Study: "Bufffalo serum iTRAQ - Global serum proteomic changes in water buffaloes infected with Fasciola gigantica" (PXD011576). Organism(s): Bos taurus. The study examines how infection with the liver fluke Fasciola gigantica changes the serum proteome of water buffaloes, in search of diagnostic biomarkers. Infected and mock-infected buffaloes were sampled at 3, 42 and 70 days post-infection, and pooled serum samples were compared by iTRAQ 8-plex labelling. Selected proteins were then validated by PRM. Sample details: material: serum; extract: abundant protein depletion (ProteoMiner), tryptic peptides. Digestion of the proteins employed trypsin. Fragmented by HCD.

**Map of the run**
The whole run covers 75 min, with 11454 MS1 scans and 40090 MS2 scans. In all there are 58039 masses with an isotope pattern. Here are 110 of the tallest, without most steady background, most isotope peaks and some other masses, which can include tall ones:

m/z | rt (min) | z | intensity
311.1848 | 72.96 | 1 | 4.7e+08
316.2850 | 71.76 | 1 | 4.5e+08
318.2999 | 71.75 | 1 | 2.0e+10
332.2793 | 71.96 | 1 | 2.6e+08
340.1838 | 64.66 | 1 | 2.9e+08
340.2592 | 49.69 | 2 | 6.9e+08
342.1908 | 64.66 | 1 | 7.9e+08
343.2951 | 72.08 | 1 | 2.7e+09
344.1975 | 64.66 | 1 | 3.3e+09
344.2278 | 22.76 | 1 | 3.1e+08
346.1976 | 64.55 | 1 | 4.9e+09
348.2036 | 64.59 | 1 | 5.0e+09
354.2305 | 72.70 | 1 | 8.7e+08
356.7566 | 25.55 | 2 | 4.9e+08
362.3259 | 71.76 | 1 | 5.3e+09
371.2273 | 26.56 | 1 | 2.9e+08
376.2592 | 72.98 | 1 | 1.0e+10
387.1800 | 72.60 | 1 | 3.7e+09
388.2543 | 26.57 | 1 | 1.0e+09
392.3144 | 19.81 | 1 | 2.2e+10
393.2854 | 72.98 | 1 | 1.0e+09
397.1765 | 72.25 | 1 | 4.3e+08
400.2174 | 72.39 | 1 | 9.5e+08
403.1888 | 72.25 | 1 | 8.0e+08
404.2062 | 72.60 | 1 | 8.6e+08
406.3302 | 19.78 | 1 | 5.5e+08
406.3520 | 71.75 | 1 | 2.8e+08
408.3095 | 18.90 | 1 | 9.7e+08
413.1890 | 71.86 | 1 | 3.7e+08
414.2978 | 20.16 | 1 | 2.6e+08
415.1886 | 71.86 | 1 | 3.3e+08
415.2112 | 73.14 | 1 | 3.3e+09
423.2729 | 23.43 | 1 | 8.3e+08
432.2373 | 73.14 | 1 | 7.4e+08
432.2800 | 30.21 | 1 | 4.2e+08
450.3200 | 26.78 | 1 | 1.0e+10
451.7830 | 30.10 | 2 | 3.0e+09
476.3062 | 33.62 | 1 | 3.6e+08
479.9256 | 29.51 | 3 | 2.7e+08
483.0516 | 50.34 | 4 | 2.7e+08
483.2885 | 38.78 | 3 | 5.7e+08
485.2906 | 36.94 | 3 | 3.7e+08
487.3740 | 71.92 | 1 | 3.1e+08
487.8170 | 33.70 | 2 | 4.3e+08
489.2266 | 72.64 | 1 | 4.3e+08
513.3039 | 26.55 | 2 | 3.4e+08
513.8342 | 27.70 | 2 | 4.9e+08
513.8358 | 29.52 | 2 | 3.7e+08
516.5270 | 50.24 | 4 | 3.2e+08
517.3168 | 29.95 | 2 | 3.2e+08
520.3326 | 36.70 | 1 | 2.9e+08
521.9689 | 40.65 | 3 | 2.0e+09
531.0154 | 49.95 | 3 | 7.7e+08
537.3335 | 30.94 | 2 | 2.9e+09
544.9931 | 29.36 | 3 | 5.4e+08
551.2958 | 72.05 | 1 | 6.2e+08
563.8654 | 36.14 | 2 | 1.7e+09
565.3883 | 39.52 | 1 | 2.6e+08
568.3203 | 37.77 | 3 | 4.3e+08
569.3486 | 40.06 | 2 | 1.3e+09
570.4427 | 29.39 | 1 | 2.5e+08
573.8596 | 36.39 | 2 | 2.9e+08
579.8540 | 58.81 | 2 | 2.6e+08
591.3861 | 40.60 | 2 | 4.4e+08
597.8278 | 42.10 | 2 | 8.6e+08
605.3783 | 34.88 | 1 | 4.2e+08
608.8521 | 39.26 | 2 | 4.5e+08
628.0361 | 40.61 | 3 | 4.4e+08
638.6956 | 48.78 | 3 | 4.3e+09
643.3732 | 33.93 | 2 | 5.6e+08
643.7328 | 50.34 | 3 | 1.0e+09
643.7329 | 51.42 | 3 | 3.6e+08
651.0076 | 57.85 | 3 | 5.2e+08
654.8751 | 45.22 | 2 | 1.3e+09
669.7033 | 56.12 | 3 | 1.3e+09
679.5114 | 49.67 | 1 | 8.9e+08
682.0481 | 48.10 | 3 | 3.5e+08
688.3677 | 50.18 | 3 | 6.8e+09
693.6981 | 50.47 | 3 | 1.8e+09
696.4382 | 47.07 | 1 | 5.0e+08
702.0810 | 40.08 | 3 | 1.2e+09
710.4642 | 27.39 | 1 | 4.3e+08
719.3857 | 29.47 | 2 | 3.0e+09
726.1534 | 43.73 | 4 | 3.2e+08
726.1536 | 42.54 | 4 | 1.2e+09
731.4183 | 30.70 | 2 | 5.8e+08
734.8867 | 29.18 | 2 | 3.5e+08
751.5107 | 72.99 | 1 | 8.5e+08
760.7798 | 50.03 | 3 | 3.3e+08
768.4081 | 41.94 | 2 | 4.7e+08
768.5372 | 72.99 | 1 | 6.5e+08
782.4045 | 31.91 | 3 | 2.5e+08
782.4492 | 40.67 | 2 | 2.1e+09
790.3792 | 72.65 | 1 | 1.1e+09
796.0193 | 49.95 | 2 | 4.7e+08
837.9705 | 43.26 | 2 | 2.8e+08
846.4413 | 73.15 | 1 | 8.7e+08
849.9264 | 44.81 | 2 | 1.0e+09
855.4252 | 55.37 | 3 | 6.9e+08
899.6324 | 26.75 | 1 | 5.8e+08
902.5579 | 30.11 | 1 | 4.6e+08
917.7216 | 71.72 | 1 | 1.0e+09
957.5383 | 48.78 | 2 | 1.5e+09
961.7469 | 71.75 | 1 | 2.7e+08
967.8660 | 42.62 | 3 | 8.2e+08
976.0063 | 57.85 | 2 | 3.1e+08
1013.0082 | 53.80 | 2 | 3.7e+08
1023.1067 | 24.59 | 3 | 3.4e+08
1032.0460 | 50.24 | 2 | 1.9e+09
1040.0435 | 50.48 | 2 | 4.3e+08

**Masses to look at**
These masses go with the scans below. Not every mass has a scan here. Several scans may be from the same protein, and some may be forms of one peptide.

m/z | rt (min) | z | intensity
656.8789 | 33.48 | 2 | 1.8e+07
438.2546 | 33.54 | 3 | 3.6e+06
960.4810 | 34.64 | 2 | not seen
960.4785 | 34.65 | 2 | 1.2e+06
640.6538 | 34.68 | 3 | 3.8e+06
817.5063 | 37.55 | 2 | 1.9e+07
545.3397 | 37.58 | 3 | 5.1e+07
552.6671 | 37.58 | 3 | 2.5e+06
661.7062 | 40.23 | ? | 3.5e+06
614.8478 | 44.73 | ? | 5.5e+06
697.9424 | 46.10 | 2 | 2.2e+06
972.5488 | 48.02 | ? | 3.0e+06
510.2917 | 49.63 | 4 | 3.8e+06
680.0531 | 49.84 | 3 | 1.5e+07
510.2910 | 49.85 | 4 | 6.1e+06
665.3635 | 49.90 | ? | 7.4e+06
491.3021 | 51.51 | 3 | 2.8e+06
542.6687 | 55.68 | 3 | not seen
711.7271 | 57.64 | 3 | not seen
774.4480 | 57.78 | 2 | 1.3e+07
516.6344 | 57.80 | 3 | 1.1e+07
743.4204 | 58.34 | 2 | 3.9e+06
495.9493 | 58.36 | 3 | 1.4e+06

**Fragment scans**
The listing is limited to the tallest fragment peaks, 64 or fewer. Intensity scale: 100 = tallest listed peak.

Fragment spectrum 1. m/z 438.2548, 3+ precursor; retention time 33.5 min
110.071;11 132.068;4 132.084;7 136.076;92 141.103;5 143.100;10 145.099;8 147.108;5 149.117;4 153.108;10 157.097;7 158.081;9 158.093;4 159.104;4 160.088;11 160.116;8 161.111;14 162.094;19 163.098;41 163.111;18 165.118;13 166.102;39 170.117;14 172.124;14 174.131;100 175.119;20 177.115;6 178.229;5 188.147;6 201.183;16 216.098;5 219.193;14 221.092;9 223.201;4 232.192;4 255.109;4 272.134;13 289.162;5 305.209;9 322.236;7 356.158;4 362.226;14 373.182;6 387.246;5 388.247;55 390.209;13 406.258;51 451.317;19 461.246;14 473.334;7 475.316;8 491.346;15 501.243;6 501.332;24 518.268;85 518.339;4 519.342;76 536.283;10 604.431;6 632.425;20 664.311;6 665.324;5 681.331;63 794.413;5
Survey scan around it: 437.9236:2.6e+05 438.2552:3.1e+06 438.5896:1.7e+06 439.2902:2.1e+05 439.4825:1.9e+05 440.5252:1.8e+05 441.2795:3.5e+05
Match: [iTRAQ8plex]-TLIYGATNR
ID confidence: 99%
From: Ig lamda chain variable region (A0A6B9SF49, Bos taurus)
Labelled peaks: 136.076 Y immonium; 158.093 y1-NH3; 175.119 y1; 216.098 TN internal; 221.092 YG internal; 272.134 y2-NH3; 289.162 y2; 373.182 y3-NH3; 390.209 y3; 406.258 b1; 461.246 y4; 491.346 a2; 501.243 y5-NH3; 501.332 b2-H2O; 518.268 y5; 519.342 b2; 604.431 a3; 632.425 b3; 681.331 y6; 794.413 y7

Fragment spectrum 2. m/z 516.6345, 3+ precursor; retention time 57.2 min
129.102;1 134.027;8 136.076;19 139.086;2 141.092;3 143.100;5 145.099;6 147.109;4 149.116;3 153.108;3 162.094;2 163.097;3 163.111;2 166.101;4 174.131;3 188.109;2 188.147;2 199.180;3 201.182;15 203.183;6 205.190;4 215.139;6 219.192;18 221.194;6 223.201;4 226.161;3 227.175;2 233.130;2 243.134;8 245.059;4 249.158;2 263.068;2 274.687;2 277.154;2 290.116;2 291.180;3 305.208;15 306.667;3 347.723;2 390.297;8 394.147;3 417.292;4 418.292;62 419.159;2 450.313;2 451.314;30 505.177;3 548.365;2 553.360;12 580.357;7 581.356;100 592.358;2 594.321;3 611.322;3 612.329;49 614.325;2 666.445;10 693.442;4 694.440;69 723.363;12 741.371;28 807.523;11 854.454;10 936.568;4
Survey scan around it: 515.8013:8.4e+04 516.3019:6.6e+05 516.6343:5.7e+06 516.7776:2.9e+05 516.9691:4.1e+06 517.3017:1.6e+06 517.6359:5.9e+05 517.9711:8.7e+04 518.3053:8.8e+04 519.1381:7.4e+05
Match: [+304.2054]-IYLLEC[+58.0055]K[+304.2054]
ID confidence: 90%
From: Plasminogen (PLG, P06868, Bos taurus)
Labelled peaks: 136.076 Y immonium; 199.180 LL-CO internal; 215.139 LE-CO internal; 226.161 y1++; 227.175 LL internal; 243.134 LE internal; 249.158 YL-CO internal; 277.154 YL internal; 305.208 cleaved tag; 306.667 y2++; 390.297 a1; 418.292 b1; 451.314 y1; 553.360 a2; 581.356 b2; 594.321 y2-H2O; 612.329 y2; 666.445 a3; 694.440 b3; 723.363 y3-H2O; 741.371 y3; 807.523 b4; 854.454 y4; 936.568 b5

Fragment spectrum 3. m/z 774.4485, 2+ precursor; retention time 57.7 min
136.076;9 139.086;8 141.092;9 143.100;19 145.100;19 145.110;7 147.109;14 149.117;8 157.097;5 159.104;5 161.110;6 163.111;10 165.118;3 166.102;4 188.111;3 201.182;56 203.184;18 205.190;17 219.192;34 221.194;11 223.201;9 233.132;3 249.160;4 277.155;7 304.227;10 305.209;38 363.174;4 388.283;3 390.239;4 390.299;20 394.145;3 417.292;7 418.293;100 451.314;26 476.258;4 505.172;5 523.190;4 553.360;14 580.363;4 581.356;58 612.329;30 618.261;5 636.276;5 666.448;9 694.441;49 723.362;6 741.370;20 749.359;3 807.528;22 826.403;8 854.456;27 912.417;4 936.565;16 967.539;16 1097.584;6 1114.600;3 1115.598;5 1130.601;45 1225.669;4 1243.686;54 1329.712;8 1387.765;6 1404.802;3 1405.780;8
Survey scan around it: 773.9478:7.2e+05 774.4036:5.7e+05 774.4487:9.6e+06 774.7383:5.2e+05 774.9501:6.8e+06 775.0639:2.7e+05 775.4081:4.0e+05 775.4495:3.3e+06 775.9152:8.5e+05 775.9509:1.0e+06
The same neutral mass as scan 2, at another charge and at about the same time. The peaks in common include that scan's b2, b3, b4, b5, y1, y2, y3 and y4.
Match: [+304.2054]-IYLLEC[+58.0055]K[+304.2054]
ID confidence: 90%
From: Plasminogen (PLG, P06868, Bos taurus)
Labelled peaks: 136.076 Y immonium; 249.160 YL-CO internal; 277.155 YL internal; 305.209 cleaved tag; 390.239 YLL internal; 390.299 a1; 418.293 b1; 451.314 y1; 553.360 a2; 581.356 b2; 612.329 y2; 666.448 a3; 694.441 b3; 723.362 y3-H2O; 741.370 y3; 807.528 b4; 854.456 y4; 936.565 b5; 967.539 y5; 1097.584 b6; 1130.601 y6

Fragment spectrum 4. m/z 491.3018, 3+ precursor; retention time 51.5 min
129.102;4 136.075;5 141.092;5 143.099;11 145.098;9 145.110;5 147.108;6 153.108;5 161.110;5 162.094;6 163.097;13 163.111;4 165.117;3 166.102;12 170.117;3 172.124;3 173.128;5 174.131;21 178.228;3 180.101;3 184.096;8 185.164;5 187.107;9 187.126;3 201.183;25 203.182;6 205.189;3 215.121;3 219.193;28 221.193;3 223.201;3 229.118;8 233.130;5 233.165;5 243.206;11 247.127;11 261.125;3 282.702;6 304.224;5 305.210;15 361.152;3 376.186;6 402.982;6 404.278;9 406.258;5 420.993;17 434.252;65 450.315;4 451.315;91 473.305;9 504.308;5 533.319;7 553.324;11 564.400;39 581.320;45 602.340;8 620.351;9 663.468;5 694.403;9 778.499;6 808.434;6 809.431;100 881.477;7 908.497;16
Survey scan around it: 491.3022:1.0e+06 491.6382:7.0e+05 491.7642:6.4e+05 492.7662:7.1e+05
Match: [iTRAQ8plex]-EFLDVIK[iTRAQ8plex]
ID confidence: 90%
From: Alpha-1-acid glycoprotein (ORM1, Q3SZR3, Bos taurus)
Labelled peaks: 229.118 LD internal; 282.702 y2++; 305.210 cleaved tag; 376.186 FLD internal; 406.258 a1; 434.252 b1; 451.315 y1; 553.324 a2; 564.400 y2; 581.320 b2; 663.468 y3; 694.403 b3; 778.499 y4; 809.431 b4; 908.497 b5

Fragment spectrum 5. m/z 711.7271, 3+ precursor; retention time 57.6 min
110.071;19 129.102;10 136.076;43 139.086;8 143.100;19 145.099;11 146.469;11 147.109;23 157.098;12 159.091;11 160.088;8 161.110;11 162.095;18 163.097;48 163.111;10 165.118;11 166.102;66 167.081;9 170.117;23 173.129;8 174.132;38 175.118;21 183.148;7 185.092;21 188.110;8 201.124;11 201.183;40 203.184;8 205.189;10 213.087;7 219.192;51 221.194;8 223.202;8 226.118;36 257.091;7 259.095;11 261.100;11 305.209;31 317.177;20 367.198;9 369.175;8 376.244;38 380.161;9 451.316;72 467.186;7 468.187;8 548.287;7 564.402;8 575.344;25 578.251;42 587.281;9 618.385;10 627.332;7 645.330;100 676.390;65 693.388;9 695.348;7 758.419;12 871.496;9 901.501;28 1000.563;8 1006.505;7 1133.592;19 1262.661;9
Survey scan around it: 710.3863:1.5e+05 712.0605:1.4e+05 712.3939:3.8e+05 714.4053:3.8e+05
Match: [iTRAQ8plex]-AQATPQVFDLLPSASQR
ID confidence: 99%
From: Thrombospondin-4 (THBS4, Q3SWW8, Bos taurus)
Labelled peaks: 175.118 y1; 305.209 cleaved tag; 376.244 b1; 575.344 b3; 587.281 PQVFD internal; 645.330 y6; 676.390 b4; 758.419 y7; 871.496 y8; 901.501 b6; 1000.563 b7; 1133.592 y10; 1262.661 b9

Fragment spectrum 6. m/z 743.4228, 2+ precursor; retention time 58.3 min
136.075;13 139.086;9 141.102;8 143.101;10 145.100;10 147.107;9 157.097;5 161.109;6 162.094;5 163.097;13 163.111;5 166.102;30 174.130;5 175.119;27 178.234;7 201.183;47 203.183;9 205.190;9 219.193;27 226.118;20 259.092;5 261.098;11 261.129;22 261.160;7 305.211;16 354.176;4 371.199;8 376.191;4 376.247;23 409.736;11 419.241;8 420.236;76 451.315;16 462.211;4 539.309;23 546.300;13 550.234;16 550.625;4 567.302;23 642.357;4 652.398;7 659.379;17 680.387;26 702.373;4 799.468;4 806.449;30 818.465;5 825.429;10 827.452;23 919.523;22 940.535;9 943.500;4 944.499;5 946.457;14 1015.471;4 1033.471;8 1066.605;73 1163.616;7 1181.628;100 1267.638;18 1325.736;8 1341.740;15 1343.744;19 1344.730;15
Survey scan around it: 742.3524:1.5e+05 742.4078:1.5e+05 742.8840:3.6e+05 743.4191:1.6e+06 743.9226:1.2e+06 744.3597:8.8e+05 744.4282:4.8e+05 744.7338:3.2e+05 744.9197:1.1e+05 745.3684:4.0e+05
Match: [iTRAQ8plex]-DFLFLGTNVR
ID confidence: 99%
From: Lipopolysaccharide-binding protein (LBP, Q2TBI0, Bos taurus)
Labelled peaks: 175.119 y1; 305.211 cleaved tag; 371.199 y3-NH3; 420.236 b1; 539.309 a2; 546.300 y5; 567.302 b2; 642.357 y6-NH3; 652.398 a3; 659.379 y6; 680.387 b3; 806.449 y7; 827.452 b4; 919.523 y8; 940.535 b5; 1066.605 y9

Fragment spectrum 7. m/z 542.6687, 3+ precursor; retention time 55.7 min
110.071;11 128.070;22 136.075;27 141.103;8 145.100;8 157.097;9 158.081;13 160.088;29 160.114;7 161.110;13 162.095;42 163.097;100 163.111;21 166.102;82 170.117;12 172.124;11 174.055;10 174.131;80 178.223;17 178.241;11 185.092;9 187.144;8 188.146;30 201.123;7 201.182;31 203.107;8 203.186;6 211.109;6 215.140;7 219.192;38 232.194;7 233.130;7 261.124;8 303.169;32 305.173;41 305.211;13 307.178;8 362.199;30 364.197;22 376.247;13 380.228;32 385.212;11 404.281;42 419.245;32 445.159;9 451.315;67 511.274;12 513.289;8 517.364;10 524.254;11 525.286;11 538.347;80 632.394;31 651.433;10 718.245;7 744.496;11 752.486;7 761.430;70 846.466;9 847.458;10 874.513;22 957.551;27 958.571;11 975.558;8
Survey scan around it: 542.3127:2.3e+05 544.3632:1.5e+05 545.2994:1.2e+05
Match: [iTRAQ8plex]-VLDELTLSK[iTRAQ8plex]
ID confidence: 99%
Labelled peaks: 305.211 cleaved tag; 404.281 b1; 451.315 y1; 517.364 b2; 538.347 y2; 632.394 b3; 651.433 y3; 752.486 y4; 761.430 b4; 874.513 b5; 957.551 b6-H2O; 975.558 b6

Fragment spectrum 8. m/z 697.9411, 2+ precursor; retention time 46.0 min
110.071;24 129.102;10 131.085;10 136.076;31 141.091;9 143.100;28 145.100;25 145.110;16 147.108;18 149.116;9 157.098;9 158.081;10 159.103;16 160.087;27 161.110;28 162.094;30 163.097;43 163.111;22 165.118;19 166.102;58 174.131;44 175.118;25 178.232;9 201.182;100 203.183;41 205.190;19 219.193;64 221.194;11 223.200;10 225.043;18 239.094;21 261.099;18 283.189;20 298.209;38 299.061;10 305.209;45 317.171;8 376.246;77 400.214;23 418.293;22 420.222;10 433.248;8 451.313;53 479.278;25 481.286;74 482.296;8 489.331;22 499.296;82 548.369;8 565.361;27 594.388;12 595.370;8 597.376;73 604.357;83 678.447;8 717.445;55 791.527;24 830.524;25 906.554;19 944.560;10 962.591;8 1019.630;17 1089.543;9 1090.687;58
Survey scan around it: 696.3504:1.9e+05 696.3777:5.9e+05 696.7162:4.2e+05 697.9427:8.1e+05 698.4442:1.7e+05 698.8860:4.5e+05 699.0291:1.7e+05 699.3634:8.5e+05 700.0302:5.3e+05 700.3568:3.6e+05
Match: [iTRAQ8plex]-ALDLINK[iTRAQ8plex]
ID confidence: 50%
Competing matches: [iTRAQ8plex]-AIDLINK[iTRAQ8plex] 50%
From: Histidine-rich glycoprotein (Fragments) (HRG, P33433, Bos taurus)
Labelled peaks, assuming the first: 305.209 cleaved tag; 376.246 b1; 451.313 y1; 489.331 b2; 565.361 y2; 604.357 b3; 678.447 y3; 717.445 b4; 791.527 y4; 830.524 b5; 906.554 y5; 944.560 b6; 1019.630 y6

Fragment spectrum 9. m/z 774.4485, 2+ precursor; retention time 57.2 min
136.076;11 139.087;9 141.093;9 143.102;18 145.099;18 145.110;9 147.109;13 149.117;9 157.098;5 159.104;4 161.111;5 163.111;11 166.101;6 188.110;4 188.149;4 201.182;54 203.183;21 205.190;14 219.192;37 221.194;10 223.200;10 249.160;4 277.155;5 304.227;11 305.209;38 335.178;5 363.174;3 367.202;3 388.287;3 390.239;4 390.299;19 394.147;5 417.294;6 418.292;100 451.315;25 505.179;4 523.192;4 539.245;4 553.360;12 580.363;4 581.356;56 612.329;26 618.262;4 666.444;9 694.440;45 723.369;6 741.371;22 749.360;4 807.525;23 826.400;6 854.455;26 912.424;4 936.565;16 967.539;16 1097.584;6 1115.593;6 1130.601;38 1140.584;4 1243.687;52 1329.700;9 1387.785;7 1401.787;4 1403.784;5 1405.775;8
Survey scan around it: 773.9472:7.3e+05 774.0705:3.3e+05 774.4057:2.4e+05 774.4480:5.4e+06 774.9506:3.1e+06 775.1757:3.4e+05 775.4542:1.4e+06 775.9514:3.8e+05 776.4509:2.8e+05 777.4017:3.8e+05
Same precursor as scan 3 and at about the same time. Shared peaks include that scan's b5, b6, y1, y2, y3, y4, y5 and y6.
Match: [+304.2054]-IYLLEC[+58.0055]K[+304.2054]
ID confidence: 90%
From: Plasminogen (PLG, P06868, Bos taurus)
Labelled peaks: 136.076 Y immonium; 249.160 YL-CO internal; 277.155 YL internal; 305.209 cleaved tag; 390.239 YLL internal; 390.299 a1; 418.292 b1; 451.315 y1; 553.360 a2; 581.356 b2; 612.329 y2; 666.444 a3; 694.440 b3; 741.371 y3; 807.525 b4; 854.455 y4; 936.565 b5; 967.539 y5; 1097.584 b6; 1130.601 y6

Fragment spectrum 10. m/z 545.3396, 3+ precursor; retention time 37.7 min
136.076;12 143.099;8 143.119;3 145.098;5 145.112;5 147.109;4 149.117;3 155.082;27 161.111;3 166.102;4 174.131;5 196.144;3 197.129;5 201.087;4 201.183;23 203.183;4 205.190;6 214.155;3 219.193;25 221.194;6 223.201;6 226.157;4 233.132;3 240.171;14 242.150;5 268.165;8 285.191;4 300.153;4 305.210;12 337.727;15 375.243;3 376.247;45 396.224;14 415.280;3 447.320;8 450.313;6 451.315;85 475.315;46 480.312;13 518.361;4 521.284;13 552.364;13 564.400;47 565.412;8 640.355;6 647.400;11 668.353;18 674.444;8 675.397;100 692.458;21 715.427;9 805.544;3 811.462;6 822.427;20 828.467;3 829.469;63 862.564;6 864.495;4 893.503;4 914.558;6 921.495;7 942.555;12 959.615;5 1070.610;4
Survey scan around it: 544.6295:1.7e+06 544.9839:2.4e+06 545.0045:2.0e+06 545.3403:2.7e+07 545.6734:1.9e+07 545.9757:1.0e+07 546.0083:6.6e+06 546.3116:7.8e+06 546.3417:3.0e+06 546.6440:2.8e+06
Match: [iTRAQ8plex]-AVAEPGIQLK[iTRAQ8plex]
ID confidence: 99%
From: Thrombospondin-4 (THBS4, Q3SWW8, Bos taurus) (or a close relative)
Labelled peaks: 155.082 PG internal; 201.087 AE internal; 214.155 IQ-CO internal; 242.150 IQ internal; 268.165 PGI internal; 300.153 VAE internal; 305.210 cleaved tag; 376.247 b1; 396.224 PGIQ internal; 447.320 a2; 451.315 y1; 475.315 b2; 480.312 y6++; 518.361 a3; 564.400 y2; 647.400 a4; 674.444 y3-H2O; 675.397 b4; 692.458 y3; 805.544 y4; 811.462 b6-H2O; 829.469 b6; 862.564 y5; 914.558 a7; 942.555 b7; 959.615 y6; 1070.610 b8

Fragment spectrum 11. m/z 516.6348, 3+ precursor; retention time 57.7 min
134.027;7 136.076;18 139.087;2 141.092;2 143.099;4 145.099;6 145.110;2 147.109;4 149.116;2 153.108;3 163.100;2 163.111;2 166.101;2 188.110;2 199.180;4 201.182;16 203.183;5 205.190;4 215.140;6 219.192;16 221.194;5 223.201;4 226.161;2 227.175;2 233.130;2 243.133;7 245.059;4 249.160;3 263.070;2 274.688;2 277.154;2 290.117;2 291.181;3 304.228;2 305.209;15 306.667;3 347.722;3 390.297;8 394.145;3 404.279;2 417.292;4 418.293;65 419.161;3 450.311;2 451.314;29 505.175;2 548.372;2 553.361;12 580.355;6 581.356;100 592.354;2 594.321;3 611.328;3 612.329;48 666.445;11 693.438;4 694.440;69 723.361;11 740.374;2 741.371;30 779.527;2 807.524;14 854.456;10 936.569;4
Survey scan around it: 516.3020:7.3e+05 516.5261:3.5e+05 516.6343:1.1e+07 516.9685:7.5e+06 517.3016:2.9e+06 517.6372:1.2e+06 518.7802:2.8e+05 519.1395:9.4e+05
Same neutral mass as scan 3, at another charge and at about the same time. Shared peaks include scan 3's b2, b3, b4, b5, y1, y2, y3 and y4.
Match: [+304.2054]-IYLLEC[+58.0055]K[+304.2054]
ID confidence: 90%
From: Plasminogen (PLG, P06868, Bos taurus)
Labelled peaks: 136.076 Y immonium; 199.180 LL-CO internal; 215.140 LE-CO internal; 226.161 y1++; 227.175 LL internal; 243.133 LE internal; 249.160 YL-CO internal; 277.154 YL internal; 305.209 cleaved tag; 306.667 y2++; 390.297 a1; 418.293 b1; 451.314 y1; 553.361 a2; 581.356 b2; 594.321 y2-H2O; 612.329 y2; 666.445 a3; 694.440 b3; 723.361 y3-H2O; 741.371 y3; 779.527 a4; 807.524 b4; 854.456 y4; 936.569 b5

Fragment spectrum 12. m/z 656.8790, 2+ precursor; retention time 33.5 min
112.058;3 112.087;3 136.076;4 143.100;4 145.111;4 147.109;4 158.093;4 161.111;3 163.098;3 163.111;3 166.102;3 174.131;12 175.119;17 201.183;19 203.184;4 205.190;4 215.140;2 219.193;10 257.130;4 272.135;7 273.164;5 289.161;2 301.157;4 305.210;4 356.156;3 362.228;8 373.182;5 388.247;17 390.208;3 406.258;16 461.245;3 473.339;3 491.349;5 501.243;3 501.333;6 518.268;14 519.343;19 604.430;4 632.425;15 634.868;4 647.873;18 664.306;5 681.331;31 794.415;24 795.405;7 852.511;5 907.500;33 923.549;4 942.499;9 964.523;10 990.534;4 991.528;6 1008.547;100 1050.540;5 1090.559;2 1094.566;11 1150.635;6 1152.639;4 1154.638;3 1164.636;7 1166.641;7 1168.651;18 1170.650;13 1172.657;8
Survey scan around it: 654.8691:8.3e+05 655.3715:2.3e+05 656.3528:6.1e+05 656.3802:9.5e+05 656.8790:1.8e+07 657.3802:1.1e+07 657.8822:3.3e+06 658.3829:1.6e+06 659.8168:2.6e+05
The same neutral mass as scan 1, in a different charge state and at about the same time. Shared peaks include that scan's b3, y1, y2, y3, y4, y5, y6 and y7.
Match: [iTRAQ8plex]-TLIYGATNR
ID confidence: 99%
From: Ig lamda chain variable region (A0A6B9SF49, Bos taurus)
Labelled peaks: 112.087 R-NH3 immonium; 136.076 Y immonium; 158.093 y1-NH3; 175.119 y1; 272.135 y2-NH3; 289.161 y2; 305.210 cleaved tag; 373.182 y3-NH3; 390.208 y3; 406.258 b1; 461.245 y4; 491.349 a2; 501.243 y5-NH3; 501.333 b2-H2O; 518.268 y5; 519.343 b2; 604.430 a3; 632.425 b3; 647.873 p-H2O++; 664.306 y6-NH3; 681.331 y6; 794.415 y7; 852.511 b5; 907.500 y8; 923.549 b6

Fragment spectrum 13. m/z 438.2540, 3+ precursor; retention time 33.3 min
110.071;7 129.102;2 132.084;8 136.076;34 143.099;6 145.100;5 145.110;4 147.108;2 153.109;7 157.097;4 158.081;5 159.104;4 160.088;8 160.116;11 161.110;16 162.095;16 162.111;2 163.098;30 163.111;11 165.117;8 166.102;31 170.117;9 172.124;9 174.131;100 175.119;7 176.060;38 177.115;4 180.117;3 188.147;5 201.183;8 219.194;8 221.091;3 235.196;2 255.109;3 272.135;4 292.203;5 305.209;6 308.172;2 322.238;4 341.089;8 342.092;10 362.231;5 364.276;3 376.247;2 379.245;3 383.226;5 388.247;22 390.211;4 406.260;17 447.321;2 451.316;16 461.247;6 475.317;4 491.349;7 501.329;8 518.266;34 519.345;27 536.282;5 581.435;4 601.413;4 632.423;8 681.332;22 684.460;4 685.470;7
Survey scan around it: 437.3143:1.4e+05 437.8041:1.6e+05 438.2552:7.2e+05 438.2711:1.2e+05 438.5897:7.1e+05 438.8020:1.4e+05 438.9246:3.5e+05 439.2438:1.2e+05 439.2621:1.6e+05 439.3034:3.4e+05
The same precursor as scan 1 and at about the same time. Shared peaks include that scan's b1, b2, b3, y1, y3, y4, y5 and y6.
Match: [iTRAQ8plex]-TLIYGATNR
ID confidence: 99%
From: Ig lamda chain variable region (A0A6B9SF49, Bos taurus)
Labelled peaks: 136.076 Y immonium; 175.119 y1; 272.135 y2-NH3; 390.211 y3; 406.260 b1; 461.247 y4; 491.349 a2; 501.329 b2-H2O; 518.266 y5; 519.345 b2; 632.423 b3; 681.332 y6

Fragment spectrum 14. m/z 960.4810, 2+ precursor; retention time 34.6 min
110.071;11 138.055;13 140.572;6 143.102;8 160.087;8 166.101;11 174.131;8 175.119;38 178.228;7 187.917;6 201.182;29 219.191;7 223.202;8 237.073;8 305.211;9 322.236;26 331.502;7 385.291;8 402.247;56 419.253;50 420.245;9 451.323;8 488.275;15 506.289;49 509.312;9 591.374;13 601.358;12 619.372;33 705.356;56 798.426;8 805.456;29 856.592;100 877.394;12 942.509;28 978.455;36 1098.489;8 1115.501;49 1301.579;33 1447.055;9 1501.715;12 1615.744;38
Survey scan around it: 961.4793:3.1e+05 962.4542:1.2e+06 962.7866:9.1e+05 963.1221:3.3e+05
Match: [iTRAQ8plex]-NSLWHTGDTSDQVR
ID confidence: 99%
From: Thrombospondin-4 (THBS4, Q3SWW8, Bos taurus)
Labelled peaks: 110.071 H immonium; 175.119 y1; 305.211 cleaved tag; 402.247 y3; 419.253 b1; 488.275 b2-H2O; 506.289 b2; 591.374 a3; 601.358 b3-H2O; 619.372 b3; 705.356 y6; 805.456 b4; 877.394 y8; 942.509 b5; 978.455 y9; 1098.489 y10-NH3; 1115.501 y10; 1301.579 y11; 1501.715 y13

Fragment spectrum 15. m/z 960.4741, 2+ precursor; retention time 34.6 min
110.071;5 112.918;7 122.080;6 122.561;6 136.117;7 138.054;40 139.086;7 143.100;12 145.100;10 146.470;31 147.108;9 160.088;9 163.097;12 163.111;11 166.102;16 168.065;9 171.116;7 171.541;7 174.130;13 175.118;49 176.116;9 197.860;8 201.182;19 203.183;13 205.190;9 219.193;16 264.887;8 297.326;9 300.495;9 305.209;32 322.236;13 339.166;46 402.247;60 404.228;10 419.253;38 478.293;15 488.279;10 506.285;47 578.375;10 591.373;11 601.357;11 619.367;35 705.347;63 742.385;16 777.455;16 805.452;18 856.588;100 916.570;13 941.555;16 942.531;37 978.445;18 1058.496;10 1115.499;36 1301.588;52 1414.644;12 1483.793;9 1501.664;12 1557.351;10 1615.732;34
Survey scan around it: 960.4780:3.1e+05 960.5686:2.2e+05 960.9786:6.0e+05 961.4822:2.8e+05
The same precursor as scan 14 and at about the same time. Recurring here: scan 14's b3, b4, y1, y3, y6, y9, y10 and y11.
Match: [iTRAQ8plex]-NSLWHTGDTSDQVR
ID confidence: 99%
From: Thrombospondin-4 (THBS4, Q3SWW8, Bos taurus)
Labelled peaks: 110.071 H immonium; 175.118 y1; 305.209 cleaved tag; 402.247 y3; 419.253 b1; 478.293 a2; 488.279 b2-H2O; 506.285 b2; 591.373 a3; 601.357 b3-H2O; 619.367 b3; 705.347 y6; 777.455 a4; 805.452 b4; 978.445 y9; 1115.499 y10; 1301.588 y11; 1414.644 y12; 1501.664 b11-NH3

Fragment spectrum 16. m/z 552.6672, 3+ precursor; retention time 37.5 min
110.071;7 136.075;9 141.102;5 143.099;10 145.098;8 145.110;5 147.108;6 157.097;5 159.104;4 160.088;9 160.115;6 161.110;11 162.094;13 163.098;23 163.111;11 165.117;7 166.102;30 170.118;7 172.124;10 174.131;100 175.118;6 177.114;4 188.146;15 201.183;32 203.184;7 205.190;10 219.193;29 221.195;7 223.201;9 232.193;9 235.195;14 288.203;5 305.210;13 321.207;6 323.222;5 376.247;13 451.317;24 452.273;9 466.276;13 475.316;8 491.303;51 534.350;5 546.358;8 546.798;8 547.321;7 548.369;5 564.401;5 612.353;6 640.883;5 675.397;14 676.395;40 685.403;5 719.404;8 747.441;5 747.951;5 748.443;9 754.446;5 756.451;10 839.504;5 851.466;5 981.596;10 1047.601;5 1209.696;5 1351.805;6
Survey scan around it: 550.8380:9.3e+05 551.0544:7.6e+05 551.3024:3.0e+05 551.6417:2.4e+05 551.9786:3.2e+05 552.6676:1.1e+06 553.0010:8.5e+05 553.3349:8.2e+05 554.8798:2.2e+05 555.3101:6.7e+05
Match: unassigned

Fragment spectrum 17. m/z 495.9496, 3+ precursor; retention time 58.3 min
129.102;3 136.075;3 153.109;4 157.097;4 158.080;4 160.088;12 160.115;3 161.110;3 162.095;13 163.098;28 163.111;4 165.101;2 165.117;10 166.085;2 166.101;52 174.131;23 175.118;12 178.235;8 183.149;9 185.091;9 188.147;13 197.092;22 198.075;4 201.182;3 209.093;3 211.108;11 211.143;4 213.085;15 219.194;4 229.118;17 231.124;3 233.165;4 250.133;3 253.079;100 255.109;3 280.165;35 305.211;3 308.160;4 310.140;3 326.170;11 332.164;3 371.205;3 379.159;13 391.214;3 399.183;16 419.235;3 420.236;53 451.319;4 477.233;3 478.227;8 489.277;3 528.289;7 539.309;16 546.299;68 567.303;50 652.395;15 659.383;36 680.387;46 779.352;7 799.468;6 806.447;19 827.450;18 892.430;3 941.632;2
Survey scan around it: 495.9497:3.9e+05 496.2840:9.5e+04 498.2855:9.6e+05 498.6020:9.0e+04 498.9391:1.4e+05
The same neutral mass as scan 6, at another charge and at about the same time. Shared peaks include that scan's b1, b2, b3, b4, y1, y5, y6 and y7.
Match: [iTRAQ8plex]-DFLFLGTNVR
ID confidence: 99%
From: Lipopolysaccharide-binding protein (LBP, Q2TBI0, Bos taurus)
Labelled peaks: 175.118 y1; 305.211 cleaved tag; 371.205 y3-NH3; 420.236 b1; 489.277 y4; 528.289 y5-H2O; 539.309 a2; 546.299 y5; 567.303 b2; 652.395 a3; 659.383 y6; 680.387 b3; 806.447 y7; 827.450 b4

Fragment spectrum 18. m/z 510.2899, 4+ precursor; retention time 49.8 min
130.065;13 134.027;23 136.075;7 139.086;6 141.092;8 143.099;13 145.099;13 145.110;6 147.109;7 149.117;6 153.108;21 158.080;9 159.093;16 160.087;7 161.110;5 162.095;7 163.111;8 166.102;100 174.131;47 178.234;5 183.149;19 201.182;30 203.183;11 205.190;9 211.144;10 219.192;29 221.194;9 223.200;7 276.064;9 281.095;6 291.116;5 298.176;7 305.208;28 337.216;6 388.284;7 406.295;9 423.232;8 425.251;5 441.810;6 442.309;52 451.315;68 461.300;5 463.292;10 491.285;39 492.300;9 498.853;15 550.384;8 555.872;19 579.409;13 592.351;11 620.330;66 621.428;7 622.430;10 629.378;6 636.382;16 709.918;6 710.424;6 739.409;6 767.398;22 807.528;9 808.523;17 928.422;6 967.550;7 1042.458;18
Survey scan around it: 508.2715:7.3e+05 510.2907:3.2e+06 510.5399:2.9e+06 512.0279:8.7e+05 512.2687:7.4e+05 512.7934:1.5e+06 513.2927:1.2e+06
Match: [+304.2054]-WEFC[+58.0055]NLK[+304.2054]K[+304.2054]
ID confidence: 90%
From: Plasminogen (PLG, P06868, Bos taurus)
Labelled peaks: 159.093 W immonium; 305.208 cleaved tag; 442.309 y2++; 451.315 y1; 463.292 a1; 491.285 b1; 498.853 y3++; 555.872 y4++; 620.330 b2; 636.382 y5++; 709.918 y6++; 710.424 y6++ iso1; 739.409 a3; 767.398 b3; 928.422 b4; 1042.458 b5

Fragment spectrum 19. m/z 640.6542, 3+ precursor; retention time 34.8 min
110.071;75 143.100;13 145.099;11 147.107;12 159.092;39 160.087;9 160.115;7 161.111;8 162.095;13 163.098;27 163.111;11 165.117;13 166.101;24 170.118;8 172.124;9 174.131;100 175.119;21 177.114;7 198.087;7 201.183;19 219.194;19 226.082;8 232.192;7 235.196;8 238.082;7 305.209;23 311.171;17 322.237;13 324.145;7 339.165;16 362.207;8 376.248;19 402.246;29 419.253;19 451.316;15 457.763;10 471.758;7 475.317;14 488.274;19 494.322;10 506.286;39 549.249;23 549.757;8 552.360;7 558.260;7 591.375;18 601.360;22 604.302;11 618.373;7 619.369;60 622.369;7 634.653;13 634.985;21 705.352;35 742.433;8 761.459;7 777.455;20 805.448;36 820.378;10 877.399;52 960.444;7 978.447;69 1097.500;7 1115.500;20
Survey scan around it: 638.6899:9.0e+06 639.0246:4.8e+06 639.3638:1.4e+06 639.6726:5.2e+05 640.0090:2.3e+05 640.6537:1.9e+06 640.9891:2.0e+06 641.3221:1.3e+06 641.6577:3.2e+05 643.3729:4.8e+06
Same neutral mass as scan 14, in a different charge state and at about the same time. Shared peaks include that scan's b3, b4, y1, y3, y6, y8, y9 and y10.
Match: [iTRAQ8plex]-NSLWHTGDTSDQVR
ID confidence: 99%
From: Thrombospondin-4 (THBS4, Q3SWW8, Bos taurus)
Labelled peaks: 110.071 H immonium; 159.092 W immonium; 175.119 y1; 305.209 cleaved tag; 324.145 WH internal; 402.246 y3; 419.253 b1; 471.758 b5++; 488.274 b2-H2O; 506.286 b2; 549.249 y10-H2O++; 558.260 y10++; 591.375 a3; 601.360 b3-H2O; 604.302 y5; 619.369 b3; 634.653 p-H2O+++; 634.985 p-NH3+++; 705.352 y6; 777.455 a4; 805.448 b4; 820.378 y7; 877.399 y8; 960.444 y9-H2O; 978.447 y9; 1097.500 y10-H2O; 1115.500 y10

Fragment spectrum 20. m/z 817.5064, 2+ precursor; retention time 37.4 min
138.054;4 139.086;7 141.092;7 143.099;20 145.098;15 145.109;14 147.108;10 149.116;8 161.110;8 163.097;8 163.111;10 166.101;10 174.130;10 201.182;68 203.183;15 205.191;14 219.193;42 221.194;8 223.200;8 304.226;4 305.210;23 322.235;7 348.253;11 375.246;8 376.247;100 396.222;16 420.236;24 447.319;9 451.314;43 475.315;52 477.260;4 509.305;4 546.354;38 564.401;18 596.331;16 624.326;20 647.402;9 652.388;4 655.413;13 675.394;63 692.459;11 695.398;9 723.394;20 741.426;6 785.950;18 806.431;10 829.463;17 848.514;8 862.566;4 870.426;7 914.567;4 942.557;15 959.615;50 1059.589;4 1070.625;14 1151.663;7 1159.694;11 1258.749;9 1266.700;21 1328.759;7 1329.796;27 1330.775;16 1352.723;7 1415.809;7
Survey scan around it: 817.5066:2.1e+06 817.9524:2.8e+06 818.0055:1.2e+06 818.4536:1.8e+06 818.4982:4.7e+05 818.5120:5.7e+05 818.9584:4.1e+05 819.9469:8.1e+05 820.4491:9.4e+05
Same neutral mass as scan 10, at another charge and at about the same time. The peaks in common include scan 10's b6, b7, b8, y1, y2, y3, y5 and y6.
Match: [iTRAQ8plex]-AVAEPGIQLK[iTRAQ8plex]
ID confidence: 99%
From: Thrombospondin-4 (THBS4, Q3SWW8, Bos taurus) (or a close relative)
Labelled peaks: 305.210 cleaved tag; 348.253 a1; 376.247 b1; 396.222 PGIQ internal; 447.319 a2; 451.314 y1; 475.315 b2; 509.305 PGIQL internal; 546.354 b3; 564.401 y2; 647.402 a4; 675.394 b4; 692.459 y3; 829.463 b6; 862.566 y5; 942.557 b7; 959.615 y6; 1070.625 b8; 1159.694 y8; 1258.749 y9

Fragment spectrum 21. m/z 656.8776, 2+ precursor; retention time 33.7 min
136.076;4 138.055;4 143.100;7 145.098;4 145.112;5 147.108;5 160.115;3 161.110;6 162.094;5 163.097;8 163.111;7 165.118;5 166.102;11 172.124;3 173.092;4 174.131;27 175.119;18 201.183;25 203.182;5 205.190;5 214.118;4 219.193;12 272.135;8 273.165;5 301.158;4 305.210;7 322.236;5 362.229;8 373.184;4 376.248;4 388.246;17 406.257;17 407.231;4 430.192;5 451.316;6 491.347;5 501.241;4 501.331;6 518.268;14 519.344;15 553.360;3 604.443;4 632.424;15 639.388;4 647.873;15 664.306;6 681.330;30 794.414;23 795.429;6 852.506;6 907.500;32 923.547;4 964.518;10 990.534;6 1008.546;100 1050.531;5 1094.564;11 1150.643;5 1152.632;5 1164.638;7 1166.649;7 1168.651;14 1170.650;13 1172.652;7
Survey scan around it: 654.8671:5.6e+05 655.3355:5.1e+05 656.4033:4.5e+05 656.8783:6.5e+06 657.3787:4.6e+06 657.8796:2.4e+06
The same neutral mass as scan 13, at another charge and at about the same time. Shared peaks include that scan's b1, b2, b3, y1, y5 and y6.
Match: [iTRAQ8plex]-TLIYGATNR
ID confidence: 99%
From: Ig lamda chain variable region (A0A6B9SF49, Bos taurus)
Labelled peaks: 136.076 Y immonium; 175.119 y1; 272.135 y2-NH3; 305.210 cleaved tag; 373.184 y3-NH3; 406.257 b1; 491.347 a2; 501.241 y5-NH3; 501.331 b2-H2O; 518.268 y5; 519.344 b2; 632.424 b3; 647.873 p-H2O++; 664.306 y6-NH3; 681.330 y6; 794.414 y7; 852.506 b5; 907.500 y8; 923.547 b6

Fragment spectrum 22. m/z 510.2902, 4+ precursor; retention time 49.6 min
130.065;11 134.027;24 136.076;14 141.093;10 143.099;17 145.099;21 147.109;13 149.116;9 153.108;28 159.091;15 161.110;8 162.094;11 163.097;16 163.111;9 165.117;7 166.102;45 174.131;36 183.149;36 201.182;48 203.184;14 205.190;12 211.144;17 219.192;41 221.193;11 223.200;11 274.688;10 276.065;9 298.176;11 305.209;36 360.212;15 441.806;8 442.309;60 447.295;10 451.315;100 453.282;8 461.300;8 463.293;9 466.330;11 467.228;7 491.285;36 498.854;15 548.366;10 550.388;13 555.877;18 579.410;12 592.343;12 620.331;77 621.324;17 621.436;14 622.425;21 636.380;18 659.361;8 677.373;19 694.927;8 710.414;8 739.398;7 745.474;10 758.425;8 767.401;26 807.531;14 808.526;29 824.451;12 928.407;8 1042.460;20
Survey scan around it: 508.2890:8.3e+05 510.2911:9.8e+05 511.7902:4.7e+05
The same precursor as scan 18 and at about the same time. Shared peaks include scan 18's b3, b4, b5, y1, y2++, y3++, y4++ and y5++.
Match: [+304.2054]-WEFC[+58.0055]NLK[+304.2054]K[+304.2054]
ID confidence: 90%
From: Plasminogen (PLG, P06868, Bos taurus)
Labelled peaks: 159.091 W immonium; 305.209 cleaved tag; 442.309 y2++; 451.315 y1; 463.293 a1; 491.285 b1; 498.854 y3++; 555.877 y4++; 592.343 a2; 620.331 b2; 636.380 y5++; 739.398 a3; 767.401 b3; 928.407 b4; 1042.460 b5

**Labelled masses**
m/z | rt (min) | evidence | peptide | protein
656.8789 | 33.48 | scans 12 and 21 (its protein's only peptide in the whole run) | [iTRAQ8plex]-TLIYGATNR | Ig lamda chain variable region (A0A6B9SF49) (rests on one peptide)
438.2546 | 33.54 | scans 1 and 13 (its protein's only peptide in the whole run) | [iTRAQ8plex]-TLIYGATNR | Ig lamda chain variable region (A0A6B9SF49) (rests on one peptide)
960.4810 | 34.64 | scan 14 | [iTRAQ8plex]-NSLWHTGDTSDQVR | THBS4
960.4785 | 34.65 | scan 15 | [iTRAQ8plex]-NSLWHTGDTSDQVR | THBS4
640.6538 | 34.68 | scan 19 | [iTRAQ8plex]-NSLWHTGDTSDQVR | THBS4
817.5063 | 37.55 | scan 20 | [iTRAQ8plex]-AVAEPGIQLK[iTRAQ8plex] | THBS4 (or a close relative)
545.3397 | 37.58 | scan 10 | [iTRAQ8plex]-AVAEPGIQLK[iTRAQ8plex] | THBS4 (or a close relative)
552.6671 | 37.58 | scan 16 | unknown | -
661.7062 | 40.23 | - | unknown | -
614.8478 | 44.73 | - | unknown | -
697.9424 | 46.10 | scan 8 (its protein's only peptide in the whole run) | [iTRAQ8plex]-ALDLINK[iTRAQ8plex] (I or L uncertain) | HRG (rests on one peptide)
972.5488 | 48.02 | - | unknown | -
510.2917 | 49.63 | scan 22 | [+304.2054]-WEFC[+58.0055]NLK[+304.2054]K[+304.2054] | PLG
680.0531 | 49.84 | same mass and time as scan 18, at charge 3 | [+304.2054]-WEFC[+58.0055]NLK[+304.2054]K[+304.2054] | PLG
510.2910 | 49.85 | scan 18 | [+304.2054]-WEFC[+58.0055]NLK[+304.2054]K[+304.2054] | PLG
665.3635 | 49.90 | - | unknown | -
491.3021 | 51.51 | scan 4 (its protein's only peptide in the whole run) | [iTRAQ8plex]-EFLDVIK[iTRAQ8plex] | ORM1 (rests on one peptide)
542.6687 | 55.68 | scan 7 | [iTRAQ8plex]-VLDELTLSK[iTRAQ8plex] | -
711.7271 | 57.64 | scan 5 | [iTRAQ8plex]-AQATPQVFDLLPSASQR | THBS4
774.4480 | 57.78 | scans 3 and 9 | [+304.2054]-IYLLEC[+58.0055]K[+304.2054] | PLG
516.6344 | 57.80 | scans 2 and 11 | [+304.2054]-IYLLEC[+58.0055]K[+304.2054] | PLG
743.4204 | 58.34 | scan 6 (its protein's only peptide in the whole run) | [iTRAQ8plex]-DFLFLGTNVR | LBP (rests on one peptide)
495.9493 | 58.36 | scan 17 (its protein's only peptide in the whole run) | [iTRAQ8plex]-DFLFLGTNVR | LBP (rests on one peptide)

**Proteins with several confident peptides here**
- Scans 2, 3, 9, 11, 18 and 22: 2 peptides of Plasminogen (PLG, P06868, Bos taurus). These scans cover residues 105-111 and 453-460 of its 812 residues.
- Scans 5, 10, 14, 15, 19 and 20: 3 peptides of Thrombospondin-4 (THBS4, Q3SWW8, Bos taurus). These scans cover residues 24-40, 828-837 and 851-864 of its 961 residues. 1 of the peptides could also come from a close relative.